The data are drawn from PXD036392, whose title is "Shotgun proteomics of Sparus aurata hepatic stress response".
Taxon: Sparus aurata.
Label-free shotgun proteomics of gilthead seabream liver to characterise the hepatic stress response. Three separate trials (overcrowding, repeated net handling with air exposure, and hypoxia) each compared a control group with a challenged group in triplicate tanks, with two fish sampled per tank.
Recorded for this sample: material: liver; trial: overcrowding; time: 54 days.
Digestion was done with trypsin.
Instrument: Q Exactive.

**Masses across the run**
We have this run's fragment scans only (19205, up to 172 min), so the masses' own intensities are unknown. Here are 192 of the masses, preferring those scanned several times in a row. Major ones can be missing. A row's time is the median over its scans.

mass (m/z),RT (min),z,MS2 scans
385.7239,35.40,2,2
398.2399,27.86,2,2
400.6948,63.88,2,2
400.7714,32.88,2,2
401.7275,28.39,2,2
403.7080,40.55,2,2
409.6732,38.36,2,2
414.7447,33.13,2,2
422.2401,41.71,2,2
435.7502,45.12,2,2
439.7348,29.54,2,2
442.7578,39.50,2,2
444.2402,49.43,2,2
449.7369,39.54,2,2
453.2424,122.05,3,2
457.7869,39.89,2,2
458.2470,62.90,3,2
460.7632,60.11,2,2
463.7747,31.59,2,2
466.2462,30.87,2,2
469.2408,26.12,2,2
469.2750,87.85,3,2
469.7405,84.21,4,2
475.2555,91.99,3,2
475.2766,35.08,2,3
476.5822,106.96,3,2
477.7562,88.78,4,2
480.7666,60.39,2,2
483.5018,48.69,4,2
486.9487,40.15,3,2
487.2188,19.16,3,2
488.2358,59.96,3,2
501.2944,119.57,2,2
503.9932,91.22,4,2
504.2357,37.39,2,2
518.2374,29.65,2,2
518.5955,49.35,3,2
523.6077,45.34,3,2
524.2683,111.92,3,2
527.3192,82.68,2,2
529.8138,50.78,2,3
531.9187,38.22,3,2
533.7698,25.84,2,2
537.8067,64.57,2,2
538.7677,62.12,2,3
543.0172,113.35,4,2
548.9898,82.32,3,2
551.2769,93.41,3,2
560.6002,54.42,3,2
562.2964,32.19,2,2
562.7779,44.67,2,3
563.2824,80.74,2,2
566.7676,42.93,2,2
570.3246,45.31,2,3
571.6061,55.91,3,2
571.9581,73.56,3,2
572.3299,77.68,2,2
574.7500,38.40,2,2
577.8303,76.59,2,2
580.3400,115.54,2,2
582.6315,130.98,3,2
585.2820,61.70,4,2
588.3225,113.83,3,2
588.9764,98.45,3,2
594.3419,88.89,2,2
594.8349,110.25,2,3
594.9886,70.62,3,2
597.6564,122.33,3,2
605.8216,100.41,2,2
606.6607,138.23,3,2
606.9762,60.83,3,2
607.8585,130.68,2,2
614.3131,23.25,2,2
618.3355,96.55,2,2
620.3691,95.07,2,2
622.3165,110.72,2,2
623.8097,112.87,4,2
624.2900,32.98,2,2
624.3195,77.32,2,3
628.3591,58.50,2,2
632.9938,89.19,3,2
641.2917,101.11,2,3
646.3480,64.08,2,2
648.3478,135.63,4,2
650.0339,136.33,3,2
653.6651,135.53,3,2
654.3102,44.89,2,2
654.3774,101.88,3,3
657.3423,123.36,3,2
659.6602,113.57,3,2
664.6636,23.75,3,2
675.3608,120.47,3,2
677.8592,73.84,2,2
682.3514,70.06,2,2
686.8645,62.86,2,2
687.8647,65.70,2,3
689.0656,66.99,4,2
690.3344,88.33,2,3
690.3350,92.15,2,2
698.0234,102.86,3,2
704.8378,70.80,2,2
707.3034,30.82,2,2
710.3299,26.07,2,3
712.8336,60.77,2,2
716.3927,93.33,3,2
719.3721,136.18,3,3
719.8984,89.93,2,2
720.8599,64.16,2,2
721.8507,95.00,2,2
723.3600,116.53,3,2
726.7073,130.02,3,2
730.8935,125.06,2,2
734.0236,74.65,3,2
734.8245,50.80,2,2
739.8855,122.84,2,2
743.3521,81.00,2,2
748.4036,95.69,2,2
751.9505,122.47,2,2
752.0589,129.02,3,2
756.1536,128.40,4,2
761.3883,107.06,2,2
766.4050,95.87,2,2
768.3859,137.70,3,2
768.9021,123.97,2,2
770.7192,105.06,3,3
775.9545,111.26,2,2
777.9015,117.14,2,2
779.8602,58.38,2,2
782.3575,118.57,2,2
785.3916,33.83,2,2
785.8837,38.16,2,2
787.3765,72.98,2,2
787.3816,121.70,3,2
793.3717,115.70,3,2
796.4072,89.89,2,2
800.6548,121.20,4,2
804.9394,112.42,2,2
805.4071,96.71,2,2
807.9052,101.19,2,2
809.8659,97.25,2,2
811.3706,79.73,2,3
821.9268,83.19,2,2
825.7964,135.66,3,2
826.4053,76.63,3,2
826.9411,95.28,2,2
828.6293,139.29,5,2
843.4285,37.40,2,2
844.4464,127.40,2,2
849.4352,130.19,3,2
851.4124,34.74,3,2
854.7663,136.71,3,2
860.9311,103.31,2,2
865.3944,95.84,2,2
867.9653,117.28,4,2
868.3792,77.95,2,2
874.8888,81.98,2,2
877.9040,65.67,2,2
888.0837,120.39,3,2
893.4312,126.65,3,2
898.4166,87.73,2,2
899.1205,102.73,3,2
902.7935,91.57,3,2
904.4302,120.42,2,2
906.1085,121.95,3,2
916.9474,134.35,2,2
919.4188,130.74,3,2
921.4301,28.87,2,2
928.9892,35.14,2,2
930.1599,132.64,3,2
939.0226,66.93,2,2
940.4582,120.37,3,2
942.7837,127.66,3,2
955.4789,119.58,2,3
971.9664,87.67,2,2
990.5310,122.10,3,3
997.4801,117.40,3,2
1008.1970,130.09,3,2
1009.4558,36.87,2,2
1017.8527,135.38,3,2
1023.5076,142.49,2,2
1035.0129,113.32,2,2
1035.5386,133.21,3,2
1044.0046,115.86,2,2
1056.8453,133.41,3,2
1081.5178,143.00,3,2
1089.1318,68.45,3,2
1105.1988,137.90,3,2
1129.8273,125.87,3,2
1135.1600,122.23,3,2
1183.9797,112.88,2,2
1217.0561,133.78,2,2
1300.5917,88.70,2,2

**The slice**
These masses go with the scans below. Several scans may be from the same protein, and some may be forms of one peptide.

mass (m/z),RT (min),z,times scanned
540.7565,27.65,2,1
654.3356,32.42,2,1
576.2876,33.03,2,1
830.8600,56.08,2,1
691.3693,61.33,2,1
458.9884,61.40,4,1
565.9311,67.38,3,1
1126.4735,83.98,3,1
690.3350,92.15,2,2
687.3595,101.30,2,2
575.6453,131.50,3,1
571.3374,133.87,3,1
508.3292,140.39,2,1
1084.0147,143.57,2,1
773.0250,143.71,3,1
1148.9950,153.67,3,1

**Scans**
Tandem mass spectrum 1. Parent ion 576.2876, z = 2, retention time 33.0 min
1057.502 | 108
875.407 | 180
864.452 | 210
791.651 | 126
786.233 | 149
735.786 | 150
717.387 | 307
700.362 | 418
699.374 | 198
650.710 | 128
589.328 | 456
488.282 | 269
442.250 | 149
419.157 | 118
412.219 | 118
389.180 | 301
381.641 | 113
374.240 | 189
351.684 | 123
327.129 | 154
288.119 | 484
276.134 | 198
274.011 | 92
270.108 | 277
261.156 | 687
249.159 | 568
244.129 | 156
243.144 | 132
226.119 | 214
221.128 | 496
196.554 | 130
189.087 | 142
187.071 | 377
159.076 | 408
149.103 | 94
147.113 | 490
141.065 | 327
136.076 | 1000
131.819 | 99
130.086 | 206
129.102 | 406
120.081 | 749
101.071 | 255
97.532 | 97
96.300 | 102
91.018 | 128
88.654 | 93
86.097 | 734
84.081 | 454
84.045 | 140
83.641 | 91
Matches: {"ADTFQTNINK": "near certain"}
Fragment ions:
1057.502 | 108 none
875.407 | 180 none
864.452 | 210 y7
791.651 | 126 none
786.233 | 149 none
735.786 | 150 none
717.387 | 307 y6
700.362 | 418 y6-NH3
699.374 | 198 y6-H2O
650.710 | 128 none
589.328 | 456 y5
488.282 | 269 y4
442.250 | 149 none
419.157 | 118 none
412.219 | 118 none
389.180 | 301 none
381.641 | 113 none
374.240 | 189 y3
351.684 | 123 none
327.129 | 154 none
288.119 | 484 b3
276.134 | 198 int. FQ
274.011 | 92 none
270.108 | 277 b3-H2O
261.156 | 687 y2
249.159 | 568 none
244.129 | 156 y2-NH3
243.144 | 132 y2-H2O
226.119 | 214 none
221.128 | 496 none
196.554 | 130 none
189.087 | 142 none
187.071 | 377 b2
159.076 | 408 a2
149.103 | 94 none
147.113 | 490 y1
141.065 | 327 none
136.076 | 1000 none
131.819 | 99 none
130.086 | 206 y1-NH3
129.102 | 406 y1-H2O
120.081 | 749 imm(F)
101.071 | 255 imm(Q)
97.532 | 97 none
96.300 | 102 none
91.018 | 128 none
88.654 | 93 none
86.097 | 734 imm(L/I)
84.081 | 454 imm(K-NH3)
84.045 | 140 imm(Q-NH3)
83.641 | 91 none

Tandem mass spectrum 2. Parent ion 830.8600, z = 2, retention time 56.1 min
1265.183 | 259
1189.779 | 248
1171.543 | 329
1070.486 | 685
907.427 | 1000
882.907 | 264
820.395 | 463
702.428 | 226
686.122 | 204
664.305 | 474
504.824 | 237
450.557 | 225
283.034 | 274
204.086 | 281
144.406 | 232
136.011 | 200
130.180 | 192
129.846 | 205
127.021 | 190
Matches: {"GSTEDTYSGVTDC[+57.0215]IR": "very likely"}
Fragment ions:
1265.183 | 259 none
1189.779 | 248 none
1171.543 | 329 y10
1070.486 | 685 y9
907.427 | 1000 y8
882.907 | 264 none
820.395 | 463 y7
702.428 | 226 none
686.122 | 204 none
664.305 | 474 y5
504.824 | 237 none
450.557 | 225 none
283.034 | 274 none
204.086 | 281 none
144.406 | 232 none
136.011 | 200 none
130.180 | 192 none
129.846 | 205 none
127.021 | 190 none

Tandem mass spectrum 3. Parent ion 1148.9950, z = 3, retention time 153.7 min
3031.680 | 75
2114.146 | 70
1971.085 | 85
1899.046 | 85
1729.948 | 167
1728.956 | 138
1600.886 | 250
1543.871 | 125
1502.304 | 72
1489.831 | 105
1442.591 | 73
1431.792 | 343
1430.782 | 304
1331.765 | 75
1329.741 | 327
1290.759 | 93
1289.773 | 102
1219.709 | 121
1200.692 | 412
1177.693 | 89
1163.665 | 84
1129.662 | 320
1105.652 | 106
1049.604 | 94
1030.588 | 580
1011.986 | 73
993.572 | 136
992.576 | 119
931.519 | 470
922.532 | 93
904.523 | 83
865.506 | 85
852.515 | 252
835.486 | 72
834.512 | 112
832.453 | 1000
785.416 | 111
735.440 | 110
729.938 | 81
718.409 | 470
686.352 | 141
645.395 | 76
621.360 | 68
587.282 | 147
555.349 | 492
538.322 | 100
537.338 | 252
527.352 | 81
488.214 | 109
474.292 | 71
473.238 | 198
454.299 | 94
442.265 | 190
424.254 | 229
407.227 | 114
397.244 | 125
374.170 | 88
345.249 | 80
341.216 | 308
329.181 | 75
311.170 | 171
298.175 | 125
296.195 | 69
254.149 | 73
Matches: {"LLNLTPLSPGVALSVAGLGAGLTEAVVVNPFEVVK": "near certain"}
Fragment ions:
3031.680 | 75 none
2114.146 | 70 none
1971.085 | 85 none
1899.046 | 85 y19
1729.948 | 167 y17 iso1
1728.956 | 138 y17
1600.886 | 250 y15
1543.871 | 125 y14
1502.304 | 72 none
1489.831 | 105 none
1442.591 | 73 none
1431.792 | 343 y13 iso1
1430.782 | 304 y13
1331.765 | 75 none
1329.741 | 327 y12
1290.759 | 93 none
1289.773 | 102 b13
1219.709 | 121 none
1200.692 | 412 y11
1177.693 | 89 none
1163.665 | 84 none
1129.662 | 320 y10
1105.652 | 106 b11
1049.604 | 94 none
1030.588 | 580 y9
1011.986 | 73 none
993.572 | 136 none
992.576 | 119 none
931.519 | 470 y8
922.532 | 93 none
904.523 | 83 none
865.506 | 85 none
852.515 | 252 b8
835.486 | 72 b8-NH3
834.512 | 112 b8-H2O
832.453 | 1000 y7
785.416 | 111 none
735.440 | 110 none
729.938 | 81 none
718.409 | 470 y6
686.352 | 141 none
645.395 | 76 none
621.360 | 68 y5
587.282 | 147 none
555.349 | 492 b5
538.322 | 100 b5-NH3
537.338 | 252 b5-H2O
527.352 | 81 a5
488.214 | 109 int. NPFE
474.292 | 71 y4
473.238 | 198 int. PFEV
454.299 | 94 b4
442.265 | 190 int. LNLT
424.254 | 229 none
407.227 | 114 none
397.244 | 125 none
374.170 | 88 int. PFE
345.249 | 80 y3
341.216 | 308 b3
329.181 | 75 int. NLT
311.170 | 171 int. VNP
298.175 | 125 int. PLS
296.195 | 69 none
254.149 | 73 int. PGV

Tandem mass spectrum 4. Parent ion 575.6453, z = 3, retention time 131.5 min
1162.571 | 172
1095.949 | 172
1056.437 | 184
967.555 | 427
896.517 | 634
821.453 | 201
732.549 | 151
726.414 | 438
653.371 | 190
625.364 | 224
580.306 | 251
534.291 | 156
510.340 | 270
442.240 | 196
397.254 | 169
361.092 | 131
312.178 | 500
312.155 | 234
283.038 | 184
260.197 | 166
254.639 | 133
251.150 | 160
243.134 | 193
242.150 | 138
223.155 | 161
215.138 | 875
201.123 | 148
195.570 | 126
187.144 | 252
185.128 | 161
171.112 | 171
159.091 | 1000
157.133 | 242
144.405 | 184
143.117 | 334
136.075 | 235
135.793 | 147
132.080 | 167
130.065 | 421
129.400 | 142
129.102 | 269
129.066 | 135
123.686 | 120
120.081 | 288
Matches: {"LEDTLWAGLTDLHIK": "near certain"}
Fragment ions:
1162.571 | 172 none
1095.949 | 172 none
1056.437 | 184 none
967.555 | 427 y9
896.517 | 634 y8
821.453 | 201 none
732.549 | 151 none
726.414 | 438 y6
653.371 | 190 none
625.364 | 224 y5
580.306 | 251 none
534.291 | 156 none
510.340 | 270 y4
442.240 | 196 none
397.254 | 169 y3
361.092 | 131 none
312.178 | 500 none
312.155 | 234 none
283.038 | 184 none
260.197 | 166 y2
254.639 | 133 none
251.150 | 160 none
243.134 | 193 b2
242.150 | 138 int. AGL
223.155 | 161 none
215.138 | 875 a2
201.123 | 148 none
195.570 | 126 none
187.144 | 252 none
185.128 | 161 none
171.112 | 171 none
159.091 | 1000 imm(W)
157.133 | 242 none
144.405 | 184 none
143.117 | 334 none
136.075 | 235 none
135.793 | 147 none
132.080 | 167 none
130.065 | 421 none
129.400 | 142 none
129.102 | 269 y1-H2O
129.066 | 135 none
123.686 | 120 none
120.081 | 288 none

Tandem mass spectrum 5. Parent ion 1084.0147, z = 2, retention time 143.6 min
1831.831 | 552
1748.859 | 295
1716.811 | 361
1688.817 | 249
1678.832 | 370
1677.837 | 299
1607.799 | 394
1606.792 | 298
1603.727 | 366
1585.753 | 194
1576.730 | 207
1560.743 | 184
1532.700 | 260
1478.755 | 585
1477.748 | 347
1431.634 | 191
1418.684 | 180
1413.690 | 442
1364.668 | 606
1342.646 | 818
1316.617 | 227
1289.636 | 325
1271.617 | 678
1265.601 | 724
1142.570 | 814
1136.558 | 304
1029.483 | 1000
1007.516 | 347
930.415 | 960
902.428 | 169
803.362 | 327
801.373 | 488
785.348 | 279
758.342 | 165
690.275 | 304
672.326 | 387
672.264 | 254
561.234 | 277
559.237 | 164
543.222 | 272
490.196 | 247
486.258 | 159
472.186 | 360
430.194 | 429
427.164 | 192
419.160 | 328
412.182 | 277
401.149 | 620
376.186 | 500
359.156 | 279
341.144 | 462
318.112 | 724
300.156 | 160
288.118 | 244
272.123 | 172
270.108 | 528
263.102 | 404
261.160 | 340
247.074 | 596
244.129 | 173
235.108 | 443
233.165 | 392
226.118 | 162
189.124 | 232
Matches: {"MDATAAELVEERDTALDFLG": "near certain"}
Fragment ions:
1831.831 | 552 b17
1748.859 | 295 y16
1716.811 | 361 b16
1688.817 | 249 a16
1678.832 | 370 y15 iso1
1677.837 | 299 y15
1607.799 | 394 y14 iso1
1606.792 | 298 y14
1603.727 | 366 b15
1585.753 | 194 none
1576.730 | 207 none
1560.743 | 184 none
1532.700 | 260 b14
1478.755 | 585 y13 iso1
1477.748 | 347 y13
1431.634 | 191 b13
1418.684 | 180 none
1413.690 | 442 none
1364.668 | 606 y12
1342.646 | 818 none
1316.617 | 227 b12
1289.636 | 325 none
1271.617 | 678 none
1265.601 | 724 y11
1142.570 | 814 none
1136.558 | 304 y10
1029.483 | 1000 none
1007.516 | 347 y9
930.415 | 960 none
902.428 | 169 b9
803.362 | 327 b8
801.373 | 488 none
785.348 | 279 b8-H2O
758.342 | 165 b14-NH3(2+)
690.275 | 304 b7
672.326 | 387 none
672.264 | 254 b7-H2O
561.234 | 277 b6
559.237 | 164 none
543.222 | 272 b6-H2O
490.196 | 247 b5
486.258 | 159 none
472.186 | 360 b5-H2O
430.194 | 429 none
427.164 | 192 none
419.160 | 328 b4
412.182 | 277 none
401.149 | 620 b4-H2O
376.186 | 500 int. LDF
359.156 | 279 int. DATA
341.144 | 462 none
318.112 | 724 b3
300.156 | 160 int. ALD
288.118 | 244 int. DAT
272.123 | 172 int. AAE
270.108 | 528 int. DAT-H2O
263.102 | 404 int. DF
261.160 | 340 int. FL
247.074 | 596 b2
244.129 | 173 int. ATA
235.108 | 443 int. DF-CO
233.165 | 392 int. FL-CO
226.118 | 162 int. ATA-H2O
189.124 | 232 y2

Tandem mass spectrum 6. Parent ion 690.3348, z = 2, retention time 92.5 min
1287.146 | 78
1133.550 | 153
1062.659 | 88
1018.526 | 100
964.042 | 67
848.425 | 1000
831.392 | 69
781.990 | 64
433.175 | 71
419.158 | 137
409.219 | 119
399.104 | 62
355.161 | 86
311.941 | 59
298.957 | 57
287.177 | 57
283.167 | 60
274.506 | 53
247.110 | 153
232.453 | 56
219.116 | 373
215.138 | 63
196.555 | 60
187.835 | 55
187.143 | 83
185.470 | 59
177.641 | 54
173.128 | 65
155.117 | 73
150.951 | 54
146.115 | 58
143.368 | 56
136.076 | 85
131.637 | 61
Matches: {"M[+15.9949]VDGLPINDFSR": "very likely"}
Fragment ions:
1287.146 | 78 none
1133.550 | 153 y10
1062.659 | 88 none
1018.526 | 100 y9
964.042 | 67 none
848.425 | 1000 y7
831.392 | 69 y7-NH3
781.990 | 64 none
433.175 | 71 none
419.158 | 137 b4
409.219 | 119 y3
399.104 | 62 none
355.161 | 86 b4-CH4SO
311.941 | 59 none
298.957 | 57 none
287.177 | 57 none
283.167 | 60 none
274.506 | 53 none
247.110 | 153 b2
232.453 | 56 none
219.116 | 373 a2
215.138 | 63 none
196.555 | 60 none
187.835 | 55 none
187.143 | 83 none
185.470 | 59 none
177.641 | 54 none
173.128 | 65 none
155.117 | 73 none
150.951 | 54 none
146.115 | 58 none
143.368 | 56 none
136.076 | 85 none
131.637 | 61 none

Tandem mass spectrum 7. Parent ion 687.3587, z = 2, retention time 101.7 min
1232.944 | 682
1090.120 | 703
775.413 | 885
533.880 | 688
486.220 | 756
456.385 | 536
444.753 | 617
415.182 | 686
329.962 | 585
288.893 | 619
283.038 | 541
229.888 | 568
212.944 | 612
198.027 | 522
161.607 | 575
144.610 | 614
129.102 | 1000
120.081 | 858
Matches: {"DIDAAILVGSM[+15.9949]PR": "likely", "DLDAAILVGSM[+15.9949]PR": "long shot"}
Fragment ions for the first candidate:
1232.944 | 682 none
1090.120 | 703 none
775.413 | 885 y7
533.880 | 688 none
486.220 | 756 b5
456.385 | 536 none
444.753 | 617 y8(2+)
415.182 | 686 b4
329.962 | 585 none
288.893 | 619 none
283.038 | 541 none
229.888 | 568 none
212.944 | 612 none
198.027 | 522 none
161.607 | 575 none
144.610 | 614 none
129.102 | 1000 none
120.081 | 858 none

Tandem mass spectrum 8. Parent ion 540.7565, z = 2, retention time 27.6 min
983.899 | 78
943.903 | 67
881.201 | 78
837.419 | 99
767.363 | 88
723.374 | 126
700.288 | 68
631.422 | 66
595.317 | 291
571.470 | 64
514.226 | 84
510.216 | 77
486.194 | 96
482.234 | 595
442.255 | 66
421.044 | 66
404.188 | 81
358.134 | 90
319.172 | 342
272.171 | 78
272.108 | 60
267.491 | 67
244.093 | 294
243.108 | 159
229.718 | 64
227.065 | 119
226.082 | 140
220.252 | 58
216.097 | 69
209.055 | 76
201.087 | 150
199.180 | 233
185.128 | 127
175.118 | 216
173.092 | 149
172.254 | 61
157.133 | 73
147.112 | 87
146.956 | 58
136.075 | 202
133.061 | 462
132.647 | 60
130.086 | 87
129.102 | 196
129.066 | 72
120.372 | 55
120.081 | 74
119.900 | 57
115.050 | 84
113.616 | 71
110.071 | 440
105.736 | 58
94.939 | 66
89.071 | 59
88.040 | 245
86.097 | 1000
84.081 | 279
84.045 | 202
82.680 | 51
Matches: {"DQNQLYSGR": "near certain"}
Fragment ions:
983.899 | 78 none
943.903 | 67 none
881.201 | 78 none
837.419 | 99 y7
767.363 | 88 none
723.374 | 126 y6
700.288 | 68 none
631.422 | 66 none
595.317 | 291 y5
571.470 | 64 none
514.226 | 84 none
510.216 | 77 none
486.194 | 96 b4
482.234 | 595 y4
442.255 | 66 none
421.044 | 66 none
404.188 | 81 none
358.134 | 90 b3
319.172 | 342 y3
272.171 | 78 none
272.108 | 60 none
267.491 | 67 none
244.093 | 294 b2
243.108 | 159 int. QN
229.718 | 64 none
227.065 | 119 b2-NH3
226.082 | 140 b2-H2O
220.252 | 58 none
216.097 | 69 a2
209.055 | 76 none
201.087 | 150 none
199.180 | 233 none
185.128 | 127 none
175.118 | 216 y1
173.092 | 149 none
172.254 | 61 none
157.133 | 73 none
147.112 | 87 none
146.956 | 58 none
136.075 | 202 imm(Y)
133.061 | 462 none
132.647 | 60 none
130.086 | 87 none
129.102 | 196 none
129.066 | 72 none
120.372 | 55 none
120.081 | 74 none
119.900 | 57 none
115.050 | 84 none
113.616 | 71 none
110.071 | 440 none
105.736 | 58 none
94.939 | 66 none
89.071 | 59 none
88.040 | 245 a1
86.097 | 1000 imm(L/I)
84.081 | 279 none
84.045 | 202 imm(Q-NH3)
82.680 | 51 none

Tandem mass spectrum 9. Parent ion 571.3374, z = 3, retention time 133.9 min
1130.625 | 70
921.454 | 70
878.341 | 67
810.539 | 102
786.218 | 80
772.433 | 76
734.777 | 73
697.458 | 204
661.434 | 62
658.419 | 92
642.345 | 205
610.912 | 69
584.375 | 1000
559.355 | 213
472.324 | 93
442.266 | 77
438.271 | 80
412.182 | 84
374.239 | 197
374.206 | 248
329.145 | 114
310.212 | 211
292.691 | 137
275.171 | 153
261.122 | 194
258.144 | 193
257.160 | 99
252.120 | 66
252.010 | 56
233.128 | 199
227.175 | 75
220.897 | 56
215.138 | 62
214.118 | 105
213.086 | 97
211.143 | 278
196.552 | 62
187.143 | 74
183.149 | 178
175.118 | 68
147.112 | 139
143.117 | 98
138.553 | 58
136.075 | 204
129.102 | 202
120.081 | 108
Matches: {"ITDVGGVPYLIPLVQK": "near certain"}
Fragment ions:
1130.625 | 70 none
921.454 | 70 none
878.341 | 67 none
810.539 | 102 y7
786.218 | 80 none
772.433 | 76 none
734.777 | 73 none
697.458 | 204 y6
661.434 | 62 none
658.419 | 92 none
642.345 | 205 b7
610.912 | 69 none
584.375 | 1000 y5
559.355 | 213 none
472.324 | 93 none
442.266 | 77 none
438.271 | 80 int. PLVQ
412.182 | 84 none
374.239 | 197 y3
374.206 | 248 int. PYL
329.145 | 114 int. DVGG
310.212 | 211 int. PLV
292.691 | 137 y5(2+)
275.171 | 153 y2
261.122 | 194 int. PY
258.144 | 193 y2-NH3
257.160 | 99 y2-H2O
252.120 | 66 none
252.010 | 56 none
233.128 | 199 int. PY-CO
227.175 | 75 int. LI
220.897 | 56 none
215.138 | 62 b2
214.118 | 105 int. VGG
213.086 | 97 none
211.143 | 278 int. IP
196.552 | 62 none
187.143 | 74 a2
183.149 | 178 int. IP-CO
175.118 | 68 none
147.112 | 139 y1
143.117 | 98 none
138.553 | 58 none
136.075 | 204 imm(Y)
129.102 | 202 y1-H2O
120.081 | 108 none

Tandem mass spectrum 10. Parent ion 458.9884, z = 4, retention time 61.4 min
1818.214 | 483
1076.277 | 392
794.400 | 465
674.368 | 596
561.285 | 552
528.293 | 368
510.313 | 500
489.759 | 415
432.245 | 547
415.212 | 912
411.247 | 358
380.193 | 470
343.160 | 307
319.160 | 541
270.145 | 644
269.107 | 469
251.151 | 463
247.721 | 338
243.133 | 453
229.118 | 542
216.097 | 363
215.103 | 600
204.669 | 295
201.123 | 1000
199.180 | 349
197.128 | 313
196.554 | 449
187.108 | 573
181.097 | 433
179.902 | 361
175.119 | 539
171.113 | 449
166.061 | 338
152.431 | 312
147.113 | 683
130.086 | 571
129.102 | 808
Matches: {"VDLTNNPTAIEHIHMK": "very likely"}
Fragment ions:
1818.214 | 483 none
1076.277 | 392 none
794.400 | 465 y6
674.368 | 596 none
561.285 | 552 none
528.293 | 368 y4
510.313 | 500 none
489.759 | 415 y8(2+)
432.245 | 547 none
415.212 | 912 y3
411.247 | 358 none
380.193 | 470 int. IEH
343.160 | 307 none
319.160 | 541 none
270.145 | 644 int. PTA
269.107 | 469 none
251.151 | 463 none
247.721 | 338 none
243.133 | 453 none
229.118 | 542 none
216.097 | 363 none
215.103 | 600 b2
204.669 | 295 none
201.123 | 1000 none
199.180 | 349 none
197.128 | 313 none
196.554 | 449 none
187.108 | 573 a2
181.097 | 433 none
179.902 | 361 none
175.119 | 539 none
171.113 | 449 none
166.061 | 338 none
152.431 | 312 none
147.113 | 683 y1
130.086 | 571 y1-NH3
129.102 | 808 y1-H2O

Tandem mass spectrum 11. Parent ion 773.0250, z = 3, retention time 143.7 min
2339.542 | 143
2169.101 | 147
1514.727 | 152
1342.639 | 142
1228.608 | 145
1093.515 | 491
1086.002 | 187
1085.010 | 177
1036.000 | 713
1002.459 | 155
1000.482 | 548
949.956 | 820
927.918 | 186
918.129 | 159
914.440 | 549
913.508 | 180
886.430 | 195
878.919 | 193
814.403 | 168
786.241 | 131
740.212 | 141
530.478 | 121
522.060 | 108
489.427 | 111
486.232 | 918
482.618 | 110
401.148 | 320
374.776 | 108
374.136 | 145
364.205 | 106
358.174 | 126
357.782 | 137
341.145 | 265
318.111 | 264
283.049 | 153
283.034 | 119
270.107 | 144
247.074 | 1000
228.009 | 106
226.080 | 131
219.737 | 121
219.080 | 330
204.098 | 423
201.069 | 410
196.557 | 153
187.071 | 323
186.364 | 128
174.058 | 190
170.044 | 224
Matches: {"MDATAAELVEERDTALDFLGQ with a sodium ion in place of a proton (+21.982 Da); the site is not settled": "very likely"}
Fragment ions:
2339.542 | 143 none
2169.101 | 147 none
1514.727 | 152 none
1342.639 | 142 none
1228.608 | 145 none
1093.515 | 491 y20(2+)
1086.002 | 187 b20(2+)
1085.010 | 177 y20-NH3(2+)
1036.000 | 713 y19(2+)
1002.459 | 155 none
1000.482 | 548 y18(2+)
949.956 | 820 y17(2+)
927.918 | 186 none
918.129 | 159 none
914.440 | 549 y16(2+)
913.508 | 180 none
886.430 | 195 y8
878.919 | 193 y15(2+)
814.403 | 168 y14(2+)
786.241 | 131 none
740.212 | 141 none
530.478 | 121 none
522.060 | 108 none
489.427 | 111 none
486.232 | 918 none
482.618 | 110 none
401.148 | 320 b4-H2O
374.776 | 108 none
374.136 | 145 none
364.205 | 106 none
358.174 | 126 none
357.782 | 137 none
341.145 | 265 none
318.111 | 264 b3
283.049 | 153 none
283.034 | 119 none
270.107 | 144 none
247.074 | 1000 b2
228.009 | 106 none
226.080 | 131 none
219.737 | 121 none
219.080 | 330 a2
204.098 | 423 y2
201.069 | 410 none
196.557 | 153 none
187.071 | 323 y2-NH3
186.364 | 128 none
174.058 | 190 none
170.044 | 224 none

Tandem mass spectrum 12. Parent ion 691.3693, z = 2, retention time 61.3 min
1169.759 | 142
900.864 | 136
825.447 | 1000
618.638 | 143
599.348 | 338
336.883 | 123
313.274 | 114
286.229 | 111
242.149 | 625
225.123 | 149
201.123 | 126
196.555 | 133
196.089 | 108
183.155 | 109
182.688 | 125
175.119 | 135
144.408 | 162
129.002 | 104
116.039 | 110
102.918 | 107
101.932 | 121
Matches: {"LQVTDPEPEVVR": "very likely"}
Fragment ions:
1169.759 | 142 none
900.864 | 136 none
825.447 | 1000 y7
618.638 | 143 none
599.348 | 338 y5
336.883 | 123 none
313.274 | 114 none
286.229 | 111 none
242.149 | 625 b2
225.123 | 149 b2-NH3
201.123 | 126 int. VT
196.555 | 133 none
196.089 | 108 none
183.155 | 109 none
182.688 | 125 none
175.119 | 135 y1
144.408 | 162 none
129.002 | 104 none
116.039 | 110 none
102.918 | 107 none
101.932 | 121 none

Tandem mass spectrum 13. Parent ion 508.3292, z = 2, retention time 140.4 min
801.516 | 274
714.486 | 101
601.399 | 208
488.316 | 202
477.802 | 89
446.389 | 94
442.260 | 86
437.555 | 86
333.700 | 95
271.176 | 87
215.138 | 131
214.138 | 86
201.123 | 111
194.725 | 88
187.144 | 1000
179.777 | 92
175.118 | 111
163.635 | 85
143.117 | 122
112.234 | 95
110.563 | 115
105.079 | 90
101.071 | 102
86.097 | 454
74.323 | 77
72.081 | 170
Matches: {"TLSLLSLLR": "near certain"}
Fragment ions:
801.516 | 274 y7
714.486 | 101 y6
601.399 | 208 y5
488.316 | 202 y4
477.802 | 89 none
446.389 | 94 none
442.260 | 86 none
437.555 | 86 none
333.700 | 95 none
271.176 | 87 y2-NH3
215.138 | 131 b2
214.138 | 86 none
201.123 | 111 int. LS
194.725 | 88 none
187.144 | 1000 a2
179.777 | 92 none
175.118 | 111 y1
163.635 | 85 none
143.117 | 122 none
112.234 | 95 none
110.563 | 115 none
105.079 | 90 none
101.071 | 102 none
86.097 | 454 imm(L/I)
74.323 | 77 none
72.081 | 170 none

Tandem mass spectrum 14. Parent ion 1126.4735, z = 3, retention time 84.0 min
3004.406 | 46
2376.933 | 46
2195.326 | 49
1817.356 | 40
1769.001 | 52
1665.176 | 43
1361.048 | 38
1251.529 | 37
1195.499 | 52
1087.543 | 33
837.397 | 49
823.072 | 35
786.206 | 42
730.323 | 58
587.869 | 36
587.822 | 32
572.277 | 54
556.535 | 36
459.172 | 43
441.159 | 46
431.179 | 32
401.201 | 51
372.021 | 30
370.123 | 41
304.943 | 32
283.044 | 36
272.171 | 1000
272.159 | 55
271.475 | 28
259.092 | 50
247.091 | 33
Matches: {"TAVEEEAEEEDDSGVEATEEDLYHQQGDPR": "toss-up"}
Fragment ions:
3004.406 | 46 none
2376.933 | 46 none
2195.326 | 49 none
1817.356 | 40 none
1769.001 | 52 none
1665.176 | 43 none
1361.048 | 38 none
1251.529 | 37 none
1195.499 | 52 y21(2+)
1087.543 | 33 none
837.397 | 49 y7
823.072 | 35 none
786.206 | 42 none
730.323 | 58 b7
587.869 | 36 none
587.822 | 32 none
572.277 | 54 y5
556.535 | 36 none
459.172 | 43 int. EEEA
441.159 | 46 none
431.179 | 32 int. EATE
401.201 | 51 b4
372.021 | 30 none
370.123 | 41 none
304.943 | 32 none
283.044 | 36 none
272.171 | 1000 y2
272.159 | 55 b3
271.475 | 28 none
259.092 | 50 int. EE
247.091 | 33 none

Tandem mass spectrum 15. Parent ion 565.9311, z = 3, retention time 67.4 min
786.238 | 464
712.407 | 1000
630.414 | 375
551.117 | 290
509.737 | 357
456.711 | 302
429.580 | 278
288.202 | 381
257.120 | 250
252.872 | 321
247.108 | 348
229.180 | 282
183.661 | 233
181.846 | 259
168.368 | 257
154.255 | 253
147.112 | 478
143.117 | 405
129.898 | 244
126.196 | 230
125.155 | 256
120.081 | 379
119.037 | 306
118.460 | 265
Matches: unknown

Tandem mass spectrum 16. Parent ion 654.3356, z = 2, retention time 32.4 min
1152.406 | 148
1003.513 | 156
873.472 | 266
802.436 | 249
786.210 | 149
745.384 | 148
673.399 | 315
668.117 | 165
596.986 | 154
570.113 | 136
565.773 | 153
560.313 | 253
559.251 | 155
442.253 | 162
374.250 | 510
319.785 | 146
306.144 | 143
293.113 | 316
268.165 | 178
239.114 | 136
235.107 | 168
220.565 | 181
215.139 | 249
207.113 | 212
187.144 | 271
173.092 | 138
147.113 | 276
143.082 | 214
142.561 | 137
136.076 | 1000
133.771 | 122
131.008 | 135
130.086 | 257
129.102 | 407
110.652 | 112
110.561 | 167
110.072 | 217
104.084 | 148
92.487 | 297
Matches: {"AAYEAELADARK": "near certain"}
Fragment ions:
1152.406 | 148 none
1003.513 | 156 none
873.472 | 266 y8
802.436 | 249 y7
786.210 | 149 none
745.384 | 148 none
673.399 | 315 y6
668.117 | 165 none
596.986 | 154 none
570.113 | 136 none
565.773 | 153 none
560.313 | 253 y5
559.251 | 155 none
442.253 | 162 none
374.250 | 510 y3
319.785 | 146 none
306.144 | 143 b3
293.113 | 316 none
268.165 | 178 none
239.114 | 136 none
235.107 | 168 none
220.565 | 181 none
215.139 | 249 none
207.113 | 212 none
187.144 | 271 none
173.092 | 138 none
147.113 | 276 y1
143.082 | 214 b2
142.561 | 137 none
136.076 | 1000 imm(Y)
133.771 | 122 none
131.008 | 135 none
130.086 | 257 y1-NH3
129.102 | 407 y1-H2O
110.652 | 112 none
110.561 | 167 none
110.072 | 217 none
104.084 | 148 none
92.487 | 297 none

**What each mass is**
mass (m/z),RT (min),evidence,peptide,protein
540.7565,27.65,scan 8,DQNQLYSGR,Ig-like domain-containing protein (A0A671V6C9)
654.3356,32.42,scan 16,AAYEAELADARK,LMNA
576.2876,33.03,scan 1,ADTFQTNINK,PSME2
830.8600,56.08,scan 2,GSTEDTYSGVTDC[+57.0215]IR,slc25a22a
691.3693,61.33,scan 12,LQVTDPEPEVVR,Ig-like domain-containing protein (A0A671V6C9)
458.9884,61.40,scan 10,VDLTNNPTAIEHIHMK,BCAP31
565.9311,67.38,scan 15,unknown,-
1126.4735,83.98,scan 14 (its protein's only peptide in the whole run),TAVEEEAEEEDDSGVEATEEDLYHQQGDPR (uncertain),"LMNB1, if the peptide is right (rests on one peptide)"
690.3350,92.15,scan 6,M[+15.9949]VDGLPINDFSR,MDH1
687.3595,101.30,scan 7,DIDAAILVGSM[+15.9949]PR (I or L uncertain),MDH1
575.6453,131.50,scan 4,LEDTLWAGLTDLHIK,ACAA2
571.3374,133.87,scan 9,ITDVGGVPYLIPLVQK,C11orf54
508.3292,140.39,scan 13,TLSLLSLLR,SNRPA1
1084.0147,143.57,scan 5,MDATAAELVEERDTALDFLG,MDH1
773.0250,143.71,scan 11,MDATAAELVEERDTALDFLGQ with a sodium ion in place of a proton (+21.982 Da) (unlocalised),MDH1
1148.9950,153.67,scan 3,LLNLTPLSPGVALSVAGLGAGLTEAVVVNPFEVVK,SLC25A21

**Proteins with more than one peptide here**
- Scans 5, 6, 7 and 11: 4 peptides of Malate dehydrogenase (MDH1, A0A671TE49). These scans cover residues 98-110, 317-328 and 331-351 of its 351 residues.
- Scans 8 and 12: 2 peptides of Ig-like domain-containing protein (LOC115589970, A0A671V6C9). These scans cover residues 991-1002 and 1168-1176 of its 1547 residues.